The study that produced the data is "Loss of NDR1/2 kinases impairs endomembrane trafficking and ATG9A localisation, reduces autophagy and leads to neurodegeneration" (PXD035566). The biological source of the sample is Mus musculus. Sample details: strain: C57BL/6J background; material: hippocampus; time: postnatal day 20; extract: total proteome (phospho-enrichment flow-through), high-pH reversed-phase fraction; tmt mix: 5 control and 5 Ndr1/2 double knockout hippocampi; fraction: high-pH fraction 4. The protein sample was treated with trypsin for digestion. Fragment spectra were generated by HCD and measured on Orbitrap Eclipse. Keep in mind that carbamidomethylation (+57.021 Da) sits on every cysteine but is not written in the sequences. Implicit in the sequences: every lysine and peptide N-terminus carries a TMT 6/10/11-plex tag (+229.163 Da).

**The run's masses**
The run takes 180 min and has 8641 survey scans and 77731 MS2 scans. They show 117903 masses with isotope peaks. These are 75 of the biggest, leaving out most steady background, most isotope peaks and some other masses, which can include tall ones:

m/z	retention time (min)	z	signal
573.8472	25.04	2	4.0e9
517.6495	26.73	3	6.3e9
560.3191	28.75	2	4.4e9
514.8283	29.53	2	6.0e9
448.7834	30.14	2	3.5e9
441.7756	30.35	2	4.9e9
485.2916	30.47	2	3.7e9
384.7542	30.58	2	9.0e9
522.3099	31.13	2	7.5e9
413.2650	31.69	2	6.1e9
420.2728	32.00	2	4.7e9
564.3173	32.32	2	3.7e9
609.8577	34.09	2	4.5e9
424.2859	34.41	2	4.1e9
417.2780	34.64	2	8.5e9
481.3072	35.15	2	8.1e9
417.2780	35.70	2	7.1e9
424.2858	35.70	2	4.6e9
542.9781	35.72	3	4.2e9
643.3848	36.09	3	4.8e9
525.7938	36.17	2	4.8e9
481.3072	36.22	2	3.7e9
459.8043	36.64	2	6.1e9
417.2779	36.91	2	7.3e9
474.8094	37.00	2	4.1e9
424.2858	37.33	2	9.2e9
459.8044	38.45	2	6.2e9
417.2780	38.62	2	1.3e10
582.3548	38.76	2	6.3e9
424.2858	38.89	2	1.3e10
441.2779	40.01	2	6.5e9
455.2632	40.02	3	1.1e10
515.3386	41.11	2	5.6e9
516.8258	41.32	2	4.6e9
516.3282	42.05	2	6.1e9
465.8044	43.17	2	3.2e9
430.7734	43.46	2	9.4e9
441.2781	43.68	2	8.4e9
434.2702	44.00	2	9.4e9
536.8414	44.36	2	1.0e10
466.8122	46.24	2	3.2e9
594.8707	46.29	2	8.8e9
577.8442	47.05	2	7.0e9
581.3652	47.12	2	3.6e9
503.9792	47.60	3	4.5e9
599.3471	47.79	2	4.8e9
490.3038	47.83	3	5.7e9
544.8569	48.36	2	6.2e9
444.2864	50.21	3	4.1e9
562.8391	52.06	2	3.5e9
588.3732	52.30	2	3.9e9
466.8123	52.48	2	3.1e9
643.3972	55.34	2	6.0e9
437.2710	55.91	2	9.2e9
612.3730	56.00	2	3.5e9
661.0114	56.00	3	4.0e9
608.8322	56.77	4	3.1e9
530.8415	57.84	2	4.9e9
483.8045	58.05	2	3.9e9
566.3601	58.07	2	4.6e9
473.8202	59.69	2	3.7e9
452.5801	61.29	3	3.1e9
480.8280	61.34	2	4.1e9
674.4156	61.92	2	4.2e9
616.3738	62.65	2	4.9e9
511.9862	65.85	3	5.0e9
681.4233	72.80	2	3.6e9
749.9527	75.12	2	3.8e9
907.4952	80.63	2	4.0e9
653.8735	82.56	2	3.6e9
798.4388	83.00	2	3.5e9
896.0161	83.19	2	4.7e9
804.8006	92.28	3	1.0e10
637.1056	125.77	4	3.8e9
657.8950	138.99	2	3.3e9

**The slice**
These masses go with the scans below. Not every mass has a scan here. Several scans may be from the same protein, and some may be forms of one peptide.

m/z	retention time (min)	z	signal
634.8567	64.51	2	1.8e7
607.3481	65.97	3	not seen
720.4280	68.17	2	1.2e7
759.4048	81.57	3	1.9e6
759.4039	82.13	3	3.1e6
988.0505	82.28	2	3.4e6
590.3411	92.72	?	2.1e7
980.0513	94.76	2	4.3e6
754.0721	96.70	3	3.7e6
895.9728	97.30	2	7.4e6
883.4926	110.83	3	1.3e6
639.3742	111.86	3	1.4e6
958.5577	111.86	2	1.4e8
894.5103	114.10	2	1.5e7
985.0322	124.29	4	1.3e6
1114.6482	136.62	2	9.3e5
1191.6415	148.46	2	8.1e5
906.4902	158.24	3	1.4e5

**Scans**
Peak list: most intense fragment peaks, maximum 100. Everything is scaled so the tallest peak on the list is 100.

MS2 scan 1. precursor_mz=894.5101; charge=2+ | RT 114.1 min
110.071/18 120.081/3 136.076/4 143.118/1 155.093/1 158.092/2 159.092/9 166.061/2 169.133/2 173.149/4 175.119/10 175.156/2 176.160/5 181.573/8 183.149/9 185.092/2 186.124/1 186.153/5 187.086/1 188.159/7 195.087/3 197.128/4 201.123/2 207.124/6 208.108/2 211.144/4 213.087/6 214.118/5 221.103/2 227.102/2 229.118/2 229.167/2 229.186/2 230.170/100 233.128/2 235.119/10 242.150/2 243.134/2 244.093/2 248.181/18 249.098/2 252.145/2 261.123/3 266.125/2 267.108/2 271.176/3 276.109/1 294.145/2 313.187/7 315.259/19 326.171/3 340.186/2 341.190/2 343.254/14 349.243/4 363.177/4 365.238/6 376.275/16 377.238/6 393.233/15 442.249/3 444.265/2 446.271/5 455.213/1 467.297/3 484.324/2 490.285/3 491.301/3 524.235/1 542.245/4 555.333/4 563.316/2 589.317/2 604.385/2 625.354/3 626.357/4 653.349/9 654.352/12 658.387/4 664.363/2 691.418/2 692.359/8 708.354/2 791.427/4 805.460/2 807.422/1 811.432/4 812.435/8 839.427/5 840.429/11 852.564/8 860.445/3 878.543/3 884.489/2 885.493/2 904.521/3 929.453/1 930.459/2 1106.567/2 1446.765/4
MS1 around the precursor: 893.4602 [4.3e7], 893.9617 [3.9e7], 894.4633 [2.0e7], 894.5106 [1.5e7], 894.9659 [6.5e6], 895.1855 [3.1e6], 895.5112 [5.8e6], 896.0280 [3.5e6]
Fragment annotation: intact tag 230.170, a1 315.259, b1 343.254, y1 376.275, y2 491.301, b3 555.333, y3 604.385, y4 691.418, y5 805.460, b6 884.489, b6 13C 885.493, y6 904.521
Peptide: IPDLTDVNSIDK [very likely, 90%]
Protein: Gamma-aminobutyric acid receptor subunit beta-1 (Gabrb1, P50571)

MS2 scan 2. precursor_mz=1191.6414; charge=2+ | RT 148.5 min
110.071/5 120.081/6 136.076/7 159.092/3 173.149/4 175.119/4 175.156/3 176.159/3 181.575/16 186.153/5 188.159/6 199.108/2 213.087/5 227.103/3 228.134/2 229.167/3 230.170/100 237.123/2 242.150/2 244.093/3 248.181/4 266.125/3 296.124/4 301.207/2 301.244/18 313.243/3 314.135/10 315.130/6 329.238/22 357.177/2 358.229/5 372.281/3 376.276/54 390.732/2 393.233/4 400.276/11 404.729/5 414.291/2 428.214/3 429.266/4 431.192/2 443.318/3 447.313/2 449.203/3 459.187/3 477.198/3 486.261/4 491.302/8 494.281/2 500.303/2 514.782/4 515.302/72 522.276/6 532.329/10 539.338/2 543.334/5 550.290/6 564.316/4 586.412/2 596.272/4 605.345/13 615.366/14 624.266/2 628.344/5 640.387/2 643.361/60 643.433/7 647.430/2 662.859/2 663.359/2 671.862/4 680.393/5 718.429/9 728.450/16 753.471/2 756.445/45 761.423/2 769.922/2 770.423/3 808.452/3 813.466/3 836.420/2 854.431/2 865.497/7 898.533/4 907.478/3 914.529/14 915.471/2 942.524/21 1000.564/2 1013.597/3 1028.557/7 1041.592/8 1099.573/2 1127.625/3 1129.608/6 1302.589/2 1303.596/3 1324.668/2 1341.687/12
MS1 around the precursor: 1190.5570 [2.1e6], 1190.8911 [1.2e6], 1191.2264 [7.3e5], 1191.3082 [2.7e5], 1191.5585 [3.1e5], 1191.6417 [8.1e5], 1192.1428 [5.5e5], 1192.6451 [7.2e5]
Fragment annotation: imm(F) 120.081, imm(Y) 136.076, imm(W) 159.092, PD internal 213.087, LN internal 228.134, intact tag 230.170, QL internal 242.150, DQ internal 244.093, PDT-H2O internal 296.124, a1 301.244, PDT internal 314.135, ADQ internal 315.130, b1 329.238, DQL internal 357.177, a2 372.281, y1 376.276, b2 400.276, ADQL internal 428.214, PDTY internal 477.198, y2 491.302, b3 515.302, y3 605.345, a4 615.366, PDTYF internal 624.266, b4 643.361, y4 718.429, a5 728.450, b5 756.445, y5 865.497, a6 914.529, b6 942.524, a7 1013.597, y6 1028.557, b7 1041.592, y7 1129.608, y9-NH3 1324.668, y9 1341.687
Peptide: VADQLWVPDTYFLNDK [near certain, 99%]
Protein: Gamma-aminobutyric acid receptor subunit beta-1 (Gabrb1, P50571) (or a close relative)

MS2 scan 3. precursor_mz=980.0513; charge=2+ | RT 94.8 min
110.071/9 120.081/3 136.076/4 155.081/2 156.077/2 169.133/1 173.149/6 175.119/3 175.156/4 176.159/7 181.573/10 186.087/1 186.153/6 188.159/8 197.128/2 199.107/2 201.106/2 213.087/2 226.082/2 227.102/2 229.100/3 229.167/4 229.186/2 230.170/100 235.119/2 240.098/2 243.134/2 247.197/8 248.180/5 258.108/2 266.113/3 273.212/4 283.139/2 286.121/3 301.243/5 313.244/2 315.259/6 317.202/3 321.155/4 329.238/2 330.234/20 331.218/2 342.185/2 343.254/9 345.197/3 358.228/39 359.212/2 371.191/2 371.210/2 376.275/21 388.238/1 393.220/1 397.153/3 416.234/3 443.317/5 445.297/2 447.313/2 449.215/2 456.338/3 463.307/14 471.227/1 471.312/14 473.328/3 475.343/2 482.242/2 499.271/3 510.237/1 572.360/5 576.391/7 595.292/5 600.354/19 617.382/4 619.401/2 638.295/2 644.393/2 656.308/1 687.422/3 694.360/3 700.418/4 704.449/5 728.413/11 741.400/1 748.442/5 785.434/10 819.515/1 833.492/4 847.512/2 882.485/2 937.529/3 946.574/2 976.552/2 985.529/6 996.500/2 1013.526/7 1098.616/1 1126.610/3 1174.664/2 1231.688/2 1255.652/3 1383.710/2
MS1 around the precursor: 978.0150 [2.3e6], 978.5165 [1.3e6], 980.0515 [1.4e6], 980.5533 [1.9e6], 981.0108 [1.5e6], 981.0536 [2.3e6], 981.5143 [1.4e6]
Fragment annotation: intact tag 230.170, QGP internal 283.139, GPM internal 286.121, a1 330.234, PMI internal 342.185, b1 358.228, LEQ internal 371.191, y1 376.275, a2 443.317, y2-H2O 445.297, y2 463.307, PMIE internal 471.227, b2 471.312, a3 572.360, y3 576.391, b3 600.354, y4-NH3 687.422, a4 700.418, y4 704.449, b4 728.413, b5 785.434, y5 833.492, b6 882.485, y6 946.574, a7 985.529, b7-NH3 996.500, b7 1013.526, a8 1098.616, b8 1126.610, y8 1174.664, y9 1231.688, b9 1255.652, b10 1383.710
Peptide: QLEQGPMIEQLSK [near certain, 99%]
Protein: Large ribosomal subunit protein mL42 (Mrpl42, Q9CPV3)

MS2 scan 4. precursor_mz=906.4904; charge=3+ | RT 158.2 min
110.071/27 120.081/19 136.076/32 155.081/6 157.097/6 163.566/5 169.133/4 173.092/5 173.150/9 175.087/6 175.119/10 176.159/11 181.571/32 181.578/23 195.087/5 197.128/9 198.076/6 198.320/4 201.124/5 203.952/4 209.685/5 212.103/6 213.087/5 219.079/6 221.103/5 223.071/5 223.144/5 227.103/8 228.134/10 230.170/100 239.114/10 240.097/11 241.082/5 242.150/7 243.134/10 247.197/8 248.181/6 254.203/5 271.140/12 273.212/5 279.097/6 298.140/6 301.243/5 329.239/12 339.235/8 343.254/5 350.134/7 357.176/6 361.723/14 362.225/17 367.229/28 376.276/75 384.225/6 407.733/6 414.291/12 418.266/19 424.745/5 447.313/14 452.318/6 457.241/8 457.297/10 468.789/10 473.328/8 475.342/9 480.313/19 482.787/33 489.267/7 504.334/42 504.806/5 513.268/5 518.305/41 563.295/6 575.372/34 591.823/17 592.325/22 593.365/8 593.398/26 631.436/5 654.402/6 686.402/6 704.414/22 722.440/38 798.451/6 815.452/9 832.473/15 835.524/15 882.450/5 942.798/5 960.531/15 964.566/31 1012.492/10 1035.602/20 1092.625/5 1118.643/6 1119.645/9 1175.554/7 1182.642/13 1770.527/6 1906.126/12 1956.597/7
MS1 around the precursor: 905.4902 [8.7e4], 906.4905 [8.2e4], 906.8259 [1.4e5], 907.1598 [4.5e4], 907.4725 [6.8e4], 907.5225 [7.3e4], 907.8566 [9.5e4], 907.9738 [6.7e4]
Fragment annotation: imm(H) 110.071, imm(Y) 136.076, AM(ox) internal 219.079, intact tag 230.170, LQ internal 242.150, LE internal 243.134, YD internal 279.097, a1 339.235, YDA internal 350.134, b4 2+ 361.723, b1 367.229, y1 376.276, y6-H2O 2+ 407.733, b5 2+ 418.266, y2 447.313, a2 452.318, b2 480.313, b6 2+ 482.787, y3 504.334, b7 2+ 518.305, y4 575.372, b8 2+ 591.823, b8 2+ 13C 592.325, b3 593.398, y5-H2O 686.402, y5 704.414, b4 722.440, y6-NH3 815.452, y6 832.473, b5 835.524, y7 960.531, b6 964.566, b7 1035.602, b8-CH4SO 1118.643, b8 1182.642
Peptide: HILELEAM(ox)LYDALQQEAGAK [near certain, 99%]
Protein: Janus kinase and microtubule-interacting protein 3 (Jakmip3, Q5DTN8)

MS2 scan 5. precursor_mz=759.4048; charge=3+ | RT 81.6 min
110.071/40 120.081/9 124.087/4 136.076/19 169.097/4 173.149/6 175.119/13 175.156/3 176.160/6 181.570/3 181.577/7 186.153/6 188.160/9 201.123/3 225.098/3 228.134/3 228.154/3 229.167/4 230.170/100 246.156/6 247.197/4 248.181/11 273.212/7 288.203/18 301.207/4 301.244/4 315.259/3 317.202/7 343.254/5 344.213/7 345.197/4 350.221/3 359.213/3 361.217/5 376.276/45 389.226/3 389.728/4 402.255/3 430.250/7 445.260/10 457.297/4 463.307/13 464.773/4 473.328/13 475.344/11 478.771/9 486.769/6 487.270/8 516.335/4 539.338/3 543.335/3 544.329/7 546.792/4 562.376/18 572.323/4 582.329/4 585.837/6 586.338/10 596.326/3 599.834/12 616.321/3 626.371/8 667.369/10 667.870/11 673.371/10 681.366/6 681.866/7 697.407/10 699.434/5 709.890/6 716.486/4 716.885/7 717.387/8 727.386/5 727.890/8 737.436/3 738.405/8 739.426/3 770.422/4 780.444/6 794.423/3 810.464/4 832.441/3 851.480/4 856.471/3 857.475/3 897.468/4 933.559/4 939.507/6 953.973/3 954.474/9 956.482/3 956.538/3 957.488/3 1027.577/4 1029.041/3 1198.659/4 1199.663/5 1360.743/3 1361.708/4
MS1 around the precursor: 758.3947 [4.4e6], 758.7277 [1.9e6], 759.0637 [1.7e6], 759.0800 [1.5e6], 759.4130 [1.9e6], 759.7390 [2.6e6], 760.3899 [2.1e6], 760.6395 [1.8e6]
Fragment annotation: imm(Y) 136.076, intact tag 230.170, a1 273.212, b1 301.207, b4 2+ 350.221, y1 376.276, a2 402.255, b2 430.250, y2 463.307, b7 2+ 478.771, b3 543.335, b9 2+ 599.834, y14 3+ 616.321, y3 626.371, b10 2+ 681.366, b10 2+ 13C 681.866, y4 697.407, b4 699.434, b11 2+ 716.885, b11 2+ 13C 717.387, b5-NH3 739.426, y5-CH4SO 780.444, b6-NH3 810.464, y6-CH4SO 851.480, y6-H2O 897.468, b7-NH3 939.507, b7 956.538, b9 1198.659, b9 13C 1199.663
Peptide: AELRGAEIEYAM(ox)AYSK [near certain, 99%]
Protein: Myeloid-derived growth factor (Mydgf, Q9CPT4)

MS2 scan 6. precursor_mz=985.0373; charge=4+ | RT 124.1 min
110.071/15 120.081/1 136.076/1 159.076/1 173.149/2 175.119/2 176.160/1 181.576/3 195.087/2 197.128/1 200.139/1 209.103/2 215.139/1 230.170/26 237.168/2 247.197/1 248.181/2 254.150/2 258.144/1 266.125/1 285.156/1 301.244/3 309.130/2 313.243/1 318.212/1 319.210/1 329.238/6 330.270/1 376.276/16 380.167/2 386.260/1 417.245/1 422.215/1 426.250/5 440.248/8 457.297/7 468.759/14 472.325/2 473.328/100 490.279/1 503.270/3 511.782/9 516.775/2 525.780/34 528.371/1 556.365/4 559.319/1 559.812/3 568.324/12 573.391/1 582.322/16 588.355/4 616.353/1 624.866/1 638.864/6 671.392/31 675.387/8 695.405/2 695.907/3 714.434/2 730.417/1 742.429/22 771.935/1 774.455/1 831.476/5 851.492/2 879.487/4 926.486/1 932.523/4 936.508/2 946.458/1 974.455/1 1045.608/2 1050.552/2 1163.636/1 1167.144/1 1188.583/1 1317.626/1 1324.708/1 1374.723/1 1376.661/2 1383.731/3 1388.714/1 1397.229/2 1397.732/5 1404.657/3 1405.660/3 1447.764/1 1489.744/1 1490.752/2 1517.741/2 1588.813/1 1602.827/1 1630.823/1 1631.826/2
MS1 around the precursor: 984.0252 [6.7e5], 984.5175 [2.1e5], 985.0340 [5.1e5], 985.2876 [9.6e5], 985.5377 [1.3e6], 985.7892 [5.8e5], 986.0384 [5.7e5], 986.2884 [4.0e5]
Fragment annotation: imm(H) 110.071, TG internal 159.076, HG internal 195.087, TL-H2O internal 197.128, AH internal 209.103, TL internal 215.139, intact tag 230.170, y2 2+ 237.168, TGV internal 258.144, AHG internal 266.125, GNI internal 285.156, a1 301.244, HGN internal 309.130, b1 329.238, y1 376.276, AHGN internal 380.167, HGNI internal 422.215, b6 2+ 440.248, b2 457.297, b7 2+ 468.759, y2 473.328, b8-H2O 2+ 516.775, b8 2+ 525.780, a3 528.371, b3 556.365, b9 2+ 582.322, y3 588.355, b10 2+ 638.864, b4 671.392, y4 675.387, b11 2+ 695.405, b11 2+ 13C 695.907, a5 714.434, b5 742.429, y5 774.455, y6 831.476, a6 851.492, b6 879.487, y7 932.523, b7 936.508, y8 1045.608, b8 1050.552, b9 1163.636, b24-NH3 2+ 1388.714, b24 2+ 1397.229, b24 2+ 13C 1397.732, y14-NH3 1588.813
Peptide: VQVDAHGNILLSTLEIRNETSGSEVLTGVSDPK [near certain, 99%]
Protein: Gamma-aminobutyric acid receptor subunit beta-1 (Gabrb1, P50571)

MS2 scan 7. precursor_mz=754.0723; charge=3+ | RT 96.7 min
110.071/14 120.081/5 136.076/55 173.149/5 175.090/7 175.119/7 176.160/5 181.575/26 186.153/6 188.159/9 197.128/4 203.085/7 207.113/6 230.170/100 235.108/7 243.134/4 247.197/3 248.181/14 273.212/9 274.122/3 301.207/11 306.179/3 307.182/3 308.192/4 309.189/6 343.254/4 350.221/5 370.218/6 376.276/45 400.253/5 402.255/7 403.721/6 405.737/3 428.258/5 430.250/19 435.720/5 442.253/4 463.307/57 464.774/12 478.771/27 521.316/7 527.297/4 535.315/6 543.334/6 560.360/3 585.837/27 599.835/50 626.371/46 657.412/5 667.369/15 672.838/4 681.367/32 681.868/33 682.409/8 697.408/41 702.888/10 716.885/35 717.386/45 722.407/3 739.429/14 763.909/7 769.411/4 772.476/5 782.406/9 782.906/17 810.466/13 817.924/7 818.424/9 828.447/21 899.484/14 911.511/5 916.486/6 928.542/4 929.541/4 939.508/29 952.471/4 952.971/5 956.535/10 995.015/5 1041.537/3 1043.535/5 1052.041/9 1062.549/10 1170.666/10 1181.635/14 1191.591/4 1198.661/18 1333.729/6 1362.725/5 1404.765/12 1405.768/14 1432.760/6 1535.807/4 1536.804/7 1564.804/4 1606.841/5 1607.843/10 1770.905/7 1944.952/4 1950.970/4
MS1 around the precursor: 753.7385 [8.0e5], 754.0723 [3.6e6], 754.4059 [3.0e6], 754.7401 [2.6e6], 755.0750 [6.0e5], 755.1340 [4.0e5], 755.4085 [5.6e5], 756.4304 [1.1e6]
Relative to scan 5, the neutral mass is about 16.00 Da lighter. The peaks in common include that scan's b9, b9 2+, b10 2+, b11 2+, y1, y2, y3 and y4.
Fragment annotation: imm(Y) 136.076, AM-CO internal 175.090, AM internal 203.085, YA-CO internal 207.113, intact tag 230.170, YA internal 235.108, EL internal 243.134, a1 273.212, AMA internal 274.122, b1 301.207, b4 2+ 350.221, b5-NH3 2+ 370.218, y1 376.276, a2 402.255, b6-NH3 2+ 405.737, b2 430.250, y2 463.307, b7 2+ 478.771, b8 2+ 535.315, b3 543.334, b9 2+ 599.835, y3 626.371, b10 2+ 681.367, b10 2+ 13C 681.868, b4-NH3 682.409, y4 697.408, b11 2+ 716.885, b11 2+ 13C 717.386, b5-NH3 739.429, b12 2+ 782.406, b12 2+ 13C 782.906, b6-NH3 810.466, b13 2+ 817.924, b13 2+ 13C 818.424, y5 828.447, y6 899.484, a7 928.542, a7 13C 929.541, b7-NH3 939.508, b7 956.535, y7 1062.549, a9 1170.666, b9-NH3 1181.635, y8 1191.591, b9 1198.661, a11 1404.765, a11 13C 1405.768, b11 1432.760
Peptide: AELRGAEIEYAMAYSK [near certain, 99%]
Protein: Myeloid-derived growth factor (Mydgf, Q9CPT4)

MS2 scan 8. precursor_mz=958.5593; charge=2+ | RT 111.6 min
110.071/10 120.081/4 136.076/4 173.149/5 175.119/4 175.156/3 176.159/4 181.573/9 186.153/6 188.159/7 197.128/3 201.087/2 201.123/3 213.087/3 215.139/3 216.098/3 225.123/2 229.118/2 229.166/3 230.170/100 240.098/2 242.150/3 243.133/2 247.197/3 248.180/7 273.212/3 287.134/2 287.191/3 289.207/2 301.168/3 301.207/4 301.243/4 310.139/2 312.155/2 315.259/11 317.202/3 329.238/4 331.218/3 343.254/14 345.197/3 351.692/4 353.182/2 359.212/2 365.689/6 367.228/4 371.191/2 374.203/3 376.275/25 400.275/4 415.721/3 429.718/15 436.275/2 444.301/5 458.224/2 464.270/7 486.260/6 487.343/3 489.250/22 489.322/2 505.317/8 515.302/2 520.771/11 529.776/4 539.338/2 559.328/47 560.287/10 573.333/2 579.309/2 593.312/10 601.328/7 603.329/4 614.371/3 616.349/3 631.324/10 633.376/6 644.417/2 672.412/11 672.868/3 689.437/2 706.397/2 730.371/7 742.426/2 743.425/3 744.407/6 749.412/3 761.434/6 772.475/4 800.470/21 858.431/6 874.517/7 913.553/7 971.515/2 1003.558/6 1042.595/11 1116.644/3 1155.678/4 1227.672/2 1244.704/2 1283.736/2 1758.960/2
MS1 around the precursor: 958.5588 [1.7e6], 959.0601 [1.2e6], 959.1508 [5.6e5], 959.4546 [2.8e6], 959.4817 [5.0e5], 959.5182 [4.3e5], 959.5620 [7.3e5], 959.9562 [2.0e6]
Fragment annotation: intact tag 230.170, a1 315.259, b1 343.254, QIE-H2O internal 353.182, QIE internal 371.191, y1 376.275, b2 444.301, TDIQ internal 458.224, y2 505.317, b3 559.328, y3-NH3 616.349, y3 633.376, a4 644.417, b4 672.412, y4-H2O 743.425, y4-NH3 744.407, y4 761.434, a5 772.475, b5 800.470, y5 874.517, b6 913.553, y6 1003.558, b7 1042.595, y7 1116.644, b8 1155.678, y8-NH3 1227.672, y8 1244.704, b9 1283.736
Peptide: LTDIQIELQQEK [near certain, 99%]
Protein: Janus kinase and microtubule-interacting protein 3 (Jakmip3, Q5DTN8)

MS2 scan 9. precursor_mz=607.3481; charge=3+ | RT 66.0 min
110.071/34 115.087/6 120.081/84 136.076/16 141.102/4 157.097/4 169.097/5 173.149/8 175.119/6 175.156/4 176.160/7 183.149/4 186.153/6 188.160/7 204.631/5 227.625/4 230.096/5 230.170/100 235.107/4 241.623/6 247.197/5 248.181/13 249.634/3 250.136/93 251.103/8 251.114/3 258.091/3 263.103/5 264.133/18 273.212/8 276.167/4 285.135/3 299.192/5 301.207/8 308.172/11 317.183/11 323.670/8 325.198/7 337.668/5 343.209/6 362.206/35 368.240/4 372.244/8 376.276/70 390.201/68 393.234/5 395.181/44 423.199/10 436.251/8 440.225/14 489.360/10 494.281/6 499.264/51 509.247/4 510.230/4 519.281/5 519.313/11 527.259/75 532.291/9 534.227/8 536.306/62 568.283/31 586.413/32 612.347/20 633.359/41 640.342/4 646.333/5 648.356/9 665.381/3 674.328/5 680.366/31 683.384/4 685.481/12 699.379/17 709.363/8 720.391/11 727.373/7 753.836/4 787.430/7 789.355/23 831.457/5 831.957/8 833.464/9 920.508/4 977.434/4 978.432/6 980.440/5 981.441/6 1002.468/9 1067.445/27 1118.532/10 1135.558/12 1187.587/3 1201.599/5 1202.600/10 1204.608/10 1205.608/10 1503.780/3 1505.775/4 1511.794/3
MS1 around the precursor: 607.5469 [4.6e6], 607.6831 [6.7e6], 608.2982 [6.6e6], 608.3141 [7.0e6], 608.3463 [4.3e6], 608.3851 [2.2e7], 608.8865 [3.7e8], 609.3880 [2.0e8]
Fragment annotation: imm(F) 120.081, intact tag 230.170, a1 273.212, b1 301.207, b2 372.244, y1 376.276, y2 489.360, b3 519.313, b8 2+ 568.283, y3 586.413, b4 648.356, y4 685.481, b5-NH3 787.430, b8-NH3 1118.532, b8 1135.558
Peptide: AAFERESDVPLK [near certain, 99%]
Protein: Myeloid-derived growth factor (Mydgf, Q9CPT4)
Apparently also in the isolation window: CHFDYDPARDSLSPCK [z=4] - b2 527.259, y2 536.306, y3 633.359, b3 674.328, y4 720.391, b4 789.355, y6 920.508, b6 1067.445

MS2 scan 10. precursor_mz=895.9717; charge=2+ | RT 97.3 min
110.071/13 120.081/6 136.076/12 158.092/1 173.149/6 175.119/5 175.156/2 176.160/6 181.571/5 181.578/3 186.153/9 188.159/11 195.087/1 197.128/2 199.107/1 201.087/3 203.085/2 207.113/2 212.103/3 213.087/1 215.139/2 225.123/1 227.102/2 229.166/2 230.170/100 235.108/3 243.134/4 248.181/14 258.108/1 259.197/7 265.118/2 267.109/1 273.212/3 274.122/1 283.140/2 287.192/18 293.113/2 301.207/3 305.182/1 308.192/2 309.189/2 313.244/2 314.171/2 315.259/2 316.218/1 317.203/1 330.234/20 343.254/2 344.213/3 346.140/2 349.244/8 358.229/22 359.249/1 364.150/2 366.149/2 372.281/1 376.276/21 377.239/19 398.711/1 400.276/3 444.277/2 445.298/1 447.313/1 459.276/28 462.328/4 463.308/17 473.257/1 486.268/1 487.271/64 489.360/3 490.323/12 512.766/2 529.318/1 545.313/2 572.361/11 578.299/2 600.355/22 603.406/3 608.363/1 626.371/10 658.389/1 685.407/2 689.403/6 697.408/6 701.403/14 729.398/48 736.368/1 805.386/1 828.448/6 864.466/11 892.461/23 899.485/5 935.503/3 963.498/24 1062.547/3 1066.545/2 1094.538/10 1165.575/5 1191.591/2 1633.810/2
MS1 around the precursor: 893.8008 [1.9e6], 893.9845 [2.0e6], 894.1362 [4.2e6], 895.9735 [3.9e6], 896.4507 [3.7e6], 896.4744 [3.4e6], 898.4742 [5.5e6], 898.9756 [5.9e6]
Relative to scan 7, the neutral mass is about 469.27 Da lighter. Recurring here: that scan's y1, y2, y3, y4, y5, y6, y7 and y8. Moved by the same mass: that scan's b7 to 487.271 (b3 here), b9 to 729.398 (b5 here), b11 to 963.498 (b7 here).
Fragment annotation: imm(Y) 136.076, AE internal 201.087, AM internal 203.085, YA-CO internal 207.113, EI-CO internal 215.139, EI-H2O internal 225.123, intact tag 230.170, YA internal 235.108, EI internal 243.134, a1 259.197, EY-CO internal 265.118, AMA internal 274.122, b1 287.192, EY internal 293.113, AEI internal 314.171, a2 330.234, EYA-H2O internal 346.140, b2 358.229, y1-NH3 359.249, EYA internal 364.150, YAM internal 366.149, y1 376.276, y2-H2O 445.298, a3 459.276, y2 463.308, b3 487.271, a4 572.361, b4 600.355, y3-H2O 608.363, y3 626.371, y4 697.408, a5 701.403, b5 729.398, y5 828.448, a6 864.466, b6 892.461, y6 899.485, a7 935.503, b7 963.498, y7 1062.547, a8 1066.545, b8 1094.538, b9 1165.575, y8 1191.591
Peptide: GAEIEYAMAYSK [near certain, 99%]
Protein: Myeloid-derived growth factor (Mydgf, Q9CPT4)

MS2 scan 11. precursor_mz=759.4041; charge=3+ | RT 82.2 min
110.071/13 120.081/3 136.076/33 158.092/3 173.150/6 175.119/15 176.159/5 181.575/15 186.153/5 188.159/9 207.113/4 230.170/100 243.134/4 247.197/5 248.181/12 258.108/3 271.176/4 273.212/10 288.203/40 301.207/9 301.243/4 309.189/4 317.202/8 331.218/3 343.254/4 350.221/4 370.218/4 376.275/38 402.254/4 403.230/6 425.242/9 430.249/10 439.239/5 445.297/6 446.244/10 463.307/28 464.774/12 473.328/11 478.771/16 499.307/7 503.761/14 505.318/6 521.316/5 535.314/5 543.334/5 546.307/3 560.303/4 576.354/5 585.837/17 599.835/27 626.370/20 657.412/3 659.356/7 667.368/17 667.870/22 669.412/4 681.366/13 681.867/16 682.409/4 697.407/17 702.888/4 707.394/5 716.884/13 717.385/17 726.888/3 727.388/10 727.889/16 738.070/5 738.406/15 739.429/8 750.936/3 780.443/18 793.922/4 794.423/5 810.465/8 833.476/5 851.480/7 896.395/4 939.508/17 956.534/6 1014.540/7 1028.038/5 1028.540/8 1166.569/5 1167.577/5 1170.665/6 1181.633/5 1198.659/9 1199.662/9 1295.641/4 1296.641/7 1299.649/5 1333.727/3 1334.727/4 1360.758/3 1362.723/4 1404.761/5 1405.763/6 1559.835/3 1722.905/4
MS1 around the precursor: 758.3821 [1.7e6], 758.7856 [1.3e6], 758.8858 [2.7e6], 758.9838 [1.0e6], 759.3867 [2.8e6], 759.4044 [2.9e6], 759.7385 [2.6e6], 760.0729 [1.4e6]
Same precursor as scan 5. Recurring here: that scan's b9, b9 2+, b10 2+, b11 2+, y1, y2, y3 and y4.
Fragment annotation: imm(Y) 136.076, intact tag 230.170, GAE internal 258.108, a1 273.212, b1 301.207, b4 2+ 350.221, b5-NH3 2+ 370.218, y1 376.275, a2 402.254, b2 430.249, y2-H2O 445.297, y2 463.307, b7 2+ 478.771, b8 2+ 535.314, b3 543.334, b9 2+ 599.835, y3 626.370, b10 2+ 681.366, b10 2+ 13C 681.867, b4-NH3 682.409, y4 697.407, b11 2+ 716.884, b11 2+ 13C 717.385, precursor-CH4SO 3+ 738.070, b5-NH3 739.429, y5-CH4SO 780.443, b6-NH3 810.465, y6-CH4SO 851.480, b7-NH3 939.508, b7 956.534, y7-CH4SO 1014.540, a9 1170.665, b9-NH3 1181.633, b9 1198.659, b9 13C 1199.662
Peptide: AELRGAEIEYAM(ox)AYSK [near certain, 99%]
Protein: Myeloid-derived growth factor (Mydgf, Q9CPT4)

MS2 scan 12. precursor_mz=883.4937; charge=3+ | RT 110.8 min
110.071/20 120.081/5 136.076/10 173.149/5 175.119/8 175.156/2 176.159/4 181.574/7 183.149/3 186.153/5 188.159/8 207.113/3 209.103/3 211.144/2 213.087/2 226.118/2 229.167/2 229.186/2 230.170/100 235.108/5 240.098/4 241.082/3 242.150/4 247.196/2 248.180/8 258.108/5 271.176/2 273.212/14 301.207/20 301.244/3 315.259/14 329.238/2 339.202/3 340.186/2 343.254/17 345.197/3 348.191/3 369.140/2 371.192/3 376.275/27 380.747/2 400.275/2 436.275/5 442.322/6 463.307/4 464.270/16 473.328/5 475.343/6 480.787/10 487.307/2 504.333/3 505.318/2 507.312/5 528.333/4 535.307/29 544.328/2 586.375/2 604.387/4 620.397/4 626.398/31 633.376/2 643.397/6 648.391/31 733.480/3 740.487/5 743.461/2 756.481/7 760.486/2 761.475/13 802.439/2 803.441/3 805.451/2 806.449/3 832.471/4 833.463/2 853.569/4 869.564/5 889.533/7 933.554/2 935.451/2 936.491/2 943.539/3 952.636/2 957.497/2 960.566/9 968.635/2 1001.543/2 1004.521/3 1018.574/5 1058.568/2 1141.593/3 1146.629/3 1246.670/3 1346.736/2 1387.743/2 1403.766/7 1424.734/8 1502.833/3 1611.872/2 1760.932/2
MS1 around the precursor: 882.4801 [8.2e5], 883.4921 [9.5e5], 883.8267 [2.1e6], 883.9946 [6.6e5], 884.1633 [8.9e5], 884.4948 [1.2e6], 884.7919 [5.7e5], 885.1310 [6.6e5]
Fragment annotation: imm(Y) 136.076, intact tag 230.170, a1 273.212, b1 301.207, YAL internal 348.191, LQE internal 371.192, y1 376.275, y4 2+ 380.747, a2 436.275, b2 464.270, y2 475.343, y6 2+ 480.787, a3 507.312, b3 535.307, y3-H2O 586.375, y3 604.387, a4 620.397, b4 648.391, a5 733.480, b5-H2O 743.461, y4 760.486, b5 761.475, b6 889.533, y6-NH3 943.539, y6 960.566, b7-NH3 1001.543, b7 1018.574, y7-NH3 1058.568, b8 1146.629, y10 1346.736, y11 1403.766, y12 1502.833
Peptide: AYALLQEQVGGTLDAEREVK [near certain, 99%]
Protein: Janus kinase and microtubule-interacting protein 3 (Jakmip3, Q5DTN8)

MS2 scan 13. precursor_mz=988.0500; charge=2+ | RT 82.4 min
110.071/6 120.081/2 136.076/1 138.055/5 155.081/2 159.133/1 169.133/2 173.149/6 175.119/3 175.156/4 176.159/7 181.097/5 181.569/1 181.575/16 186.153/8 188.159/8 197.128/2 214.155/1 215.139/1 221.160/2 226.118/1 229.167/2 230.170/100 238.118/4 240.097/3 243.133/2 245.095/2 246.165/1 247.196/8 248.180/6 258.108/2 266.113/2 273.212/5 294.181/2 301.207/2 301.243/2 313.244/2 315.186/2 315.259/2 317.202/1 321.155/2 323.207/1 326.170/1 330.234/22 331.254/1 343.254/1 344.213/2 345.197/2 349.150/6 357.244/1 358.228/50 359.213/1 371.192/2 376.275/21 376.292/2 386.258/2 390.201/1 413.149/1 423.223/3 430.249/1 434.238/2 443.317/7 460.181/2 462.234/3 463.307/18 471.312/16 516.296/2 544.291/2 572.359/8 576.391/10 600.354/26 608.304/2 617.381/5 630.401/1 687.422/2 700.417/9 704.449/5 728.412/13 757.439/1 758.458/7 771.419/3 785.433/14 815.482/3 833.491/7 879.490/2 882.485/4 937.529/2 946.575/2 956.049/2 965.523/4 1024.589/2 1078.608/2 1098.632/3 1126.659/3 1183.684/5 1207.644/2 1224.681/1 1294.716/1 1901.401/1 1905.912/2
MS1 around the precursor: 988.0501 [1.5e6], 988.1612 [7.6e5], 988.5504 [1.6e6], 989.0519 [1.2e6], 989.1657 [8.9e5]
Relative to scan 3, this peptide measures about 16.00 Da heavier. Recurring here: scan 3's b5, b6, y1, y2, y3, y4, y5 and y6.
Fragment annotation: GP internal 155.081, LE-CO internal 215.139, intact tag 230.170, EQ-H2O internal 240.097, LE internal 243.133, PM(ox) internal 245.095, EQ internal 258.108, a1 330.234, b1 358.228, LEQ internal 371.192, y1 376.275, a2 443.317, y2 463.307, b2 471.312, a3 572.359, y3 576.391, b3 600.354, y4-NH3 687.422, a4 700.417, y4 704.449, b4 728.412, a5 757.439, b5 785.433, y5-H2O 815.482, y5 833.491, b6 882.485, y6 946.575, precursor-CH4SO 2+ 956.049, b7-CH4SO 965.523, b8-CH4SO 1078.608, y8-CH4SO 1126.659, y9-CH4SO 1183.684, b9-CH4SO 1207.644
Peptide: QLEQGPM(ox)IEQLSK [near certain, 99%]
Protein: Large ribosomal subunit protein mL42 (Mrpl42, Q9CPV3)

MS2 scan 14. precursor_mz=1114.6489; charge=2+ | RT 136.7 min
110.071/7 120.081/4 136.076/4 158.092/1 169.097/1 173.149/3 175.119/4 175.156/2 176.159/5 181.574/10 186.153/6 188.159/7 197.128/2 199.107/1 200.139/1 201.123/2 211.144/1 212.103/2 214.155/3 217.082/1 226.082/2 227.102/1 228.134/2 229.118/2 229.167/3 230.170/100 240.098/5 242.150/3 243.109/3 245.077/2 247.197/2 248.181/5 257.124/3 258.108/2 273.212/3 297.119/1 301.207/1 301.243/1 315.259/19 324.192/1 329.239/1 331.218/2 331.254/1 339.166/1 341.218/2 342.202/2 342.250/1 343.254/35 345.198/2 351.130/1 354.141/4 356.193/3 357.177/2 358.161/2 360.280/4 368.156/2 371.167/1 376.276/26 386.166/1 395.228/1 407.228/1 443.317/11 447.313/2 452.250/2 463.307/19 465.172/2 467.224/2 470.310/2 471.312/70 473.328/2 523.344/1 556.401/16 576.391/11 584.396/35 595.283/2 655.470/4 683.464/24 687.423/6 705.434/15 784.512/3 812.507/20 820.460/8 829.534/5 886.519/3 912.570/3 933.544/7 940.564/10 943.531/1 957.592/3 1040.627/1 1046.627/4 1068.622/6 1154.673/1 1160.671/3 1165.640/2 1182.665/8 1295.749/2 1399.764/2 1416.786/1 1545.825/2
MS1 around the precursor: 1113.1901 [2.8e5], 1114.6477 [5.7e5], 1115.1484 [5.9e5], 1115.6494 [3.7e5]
Fragment annotation: NL-CO internal 200.139, LS internal 201.123, QI-CO internal 214.155, DE-CO internal 217.082, NL internal 228.134, VE internal 229.118, intact tag 230.170, EQ-H2O internal 240.098, QI internal 242.150, QN internal 243.109, DE internal 245.077, QQ internal 257.124, EQ internal 258.108, a1 315.259, IVE-H2O internal 324.192, VEQ-H2O internal 339.166, QIV internal 341.218, IVE internal 342.202, b1 343.254, QNL internal 356.193, VEQ internal 357.177, IDE internal 358.161, EQQ-H2O internal 368.156, QQN internal 371.167, y1 376.276, EQQ internal 386.166, a2 443.317, y2 463.307, b2 471.312, a3 556.401, y3 576.391, b3 584.396, a4 655.470, b4 683.464, y4-H2O 687.423, y4 705.434, a5 784.512, b5 812.507, y5 820.460, a6 912.570, y6 933.544, b6 940.564, y14 2+ 943.531, a7 1040.627, y7 1046.627, b7 1068.622, a8 1154.673, y8 1160.671, b8-NH3 1165.640, b8 1182.665, b9 1295.749, y10-NH3 1399.764, y10 1416.786, y11 1545.825
Peptide: LQIVEQQNLIDELSK [near certain, 99%]
Protein: Janus kinase and microtubule-interacting protein 3 (Jakmip3, Q5DTN8)

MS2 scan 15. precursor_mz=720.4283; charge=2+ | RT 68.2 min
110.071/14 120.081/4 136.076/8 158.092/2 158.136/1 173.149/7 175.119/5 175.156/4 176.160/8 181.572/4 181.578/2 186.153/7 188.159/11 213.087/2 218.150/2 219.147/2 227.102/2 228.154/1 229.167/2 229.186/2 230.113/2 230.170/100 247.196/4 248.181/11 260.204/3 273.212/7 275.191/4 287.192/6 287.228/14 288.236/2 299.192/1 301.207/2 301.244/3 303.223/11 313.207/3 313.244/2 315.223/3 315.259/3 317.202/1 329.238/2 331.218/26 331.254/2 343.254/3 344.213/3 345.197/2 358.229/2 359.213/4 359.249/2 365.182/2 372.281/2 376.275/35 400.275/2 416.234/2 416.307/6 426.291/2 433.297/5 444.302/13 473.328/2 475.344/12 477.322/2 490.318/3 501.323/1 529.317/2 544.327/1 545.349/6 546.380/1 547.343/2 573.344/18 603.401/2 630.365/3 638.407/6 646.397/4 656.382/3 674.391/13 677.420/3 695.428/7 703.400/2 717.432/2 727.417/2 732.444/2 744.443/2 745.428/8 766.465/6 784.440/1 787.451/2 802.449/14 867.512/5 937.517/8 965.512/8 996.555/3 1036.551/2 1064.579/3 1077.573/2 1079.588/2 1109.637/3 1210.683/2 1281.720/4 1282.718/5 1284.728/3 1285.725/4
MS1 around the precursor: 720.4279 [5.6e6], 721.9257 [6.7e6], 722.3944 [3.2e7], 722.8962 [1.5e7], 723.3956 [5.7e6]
Fragment annotation: imm(Y) 136.076, TAG internal 230.113, intact tag 230.170, a1 303.223, b1 331.218, y1-NH3 359.249, y1 376.275, a2 416.307, b2-H2O 426.291, b2 444.302, y2 475.344, a3 545.349, b3 573.344, y3 638.407, a4 646.397, b4-H2O 656.382, b4 674.391, y4-H2O 677.420, y4 695.428, a5 717.432, b5-H2O 727.417, b5 745.428, y5 766.465, b6-H2O 784.440, b6 802.449, y6 867.512, a7 937.517, b7 965.512, y7 996.555, b8 1064.579, y8 1109.637
Peptide: TLETAGYVK [near certain, 99%]
Protein: Janus kinase and microtubule-interacting protein 3 (Jakmip3, Q5DTN8)

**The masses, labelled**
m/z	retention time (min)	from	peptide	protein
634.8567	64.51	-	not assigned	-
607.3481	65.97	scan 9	AAFERESDVPLK	Mydgf
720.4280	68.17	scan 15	TLETAGYVK	Jakmip3
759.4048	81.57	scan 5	AELRGAEIEYAM(ox)AYSK	Mydgf
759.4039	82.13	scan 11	AELRGAEIEYAM(ox)AYSK	Mydgf
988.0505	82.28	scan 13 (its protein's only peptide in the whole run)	QLEQGPM(ox)IEQLSK	Mrpl42 (rests on one peptide)
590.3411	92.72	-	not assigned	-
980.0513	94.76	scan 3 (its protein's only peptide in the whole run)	QLEQGPMIEQLSK	Mrpl42 (rests on one peptide)
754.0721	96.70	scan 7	AELRGAEIEYAMAYSK	Mydgf
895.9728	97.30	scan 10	GAEIEYAMAYSK	Mydgf
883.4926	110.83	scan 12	AYALLQEQVGGTLDAEREVK	Jakmip3
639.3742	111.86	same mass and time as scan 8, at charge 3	LTDIQIELQQEK	Jakmip3
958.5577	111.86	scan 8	LTDIQIELQQEK	Jakmip3
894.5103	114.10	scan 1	IPDLTDVNSIDK	Gabrb1
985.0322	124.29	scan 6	VQVDAHGNILLSTLEIRNETSGSEVLTGVSDPK	Gabrb1
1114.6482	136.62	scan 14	LQIVEQQNLIDELSK	Jakmip3
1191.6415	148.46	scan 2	VADQLWVPDTYFLNDK	Gabrb1 (or a close relative)
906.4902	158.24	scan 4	HILELEAM(ox)LYDALQQEAGAK	Jakmip3

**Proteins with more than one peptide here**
- Scans 1, 2 and 6: 3 peptides of Gamma-aminobutyric acid receptor subunit beta-1 (Gabrb1, P50571). These scans cover residues 112-127, 359-391 and 440-451 of its 474 residues. 1 of the peptides could also come from a close relative.
- Scans 4, 8, 12, 14 and 15: 5 peptides of Janus kinase and microtubule-interacting protein 3 (Jakmip3, Q5DTN8). These scans cover residues 32-43, 402-425, 515-534 and 739-758 of its 844 residues.
- Scans 5, 7, 9, 10 and 11: 3 peptides of Myeloid-derived growth factor (Mydgf, Q9CPT4). These scans cover residues 103-130 of its 166 residues.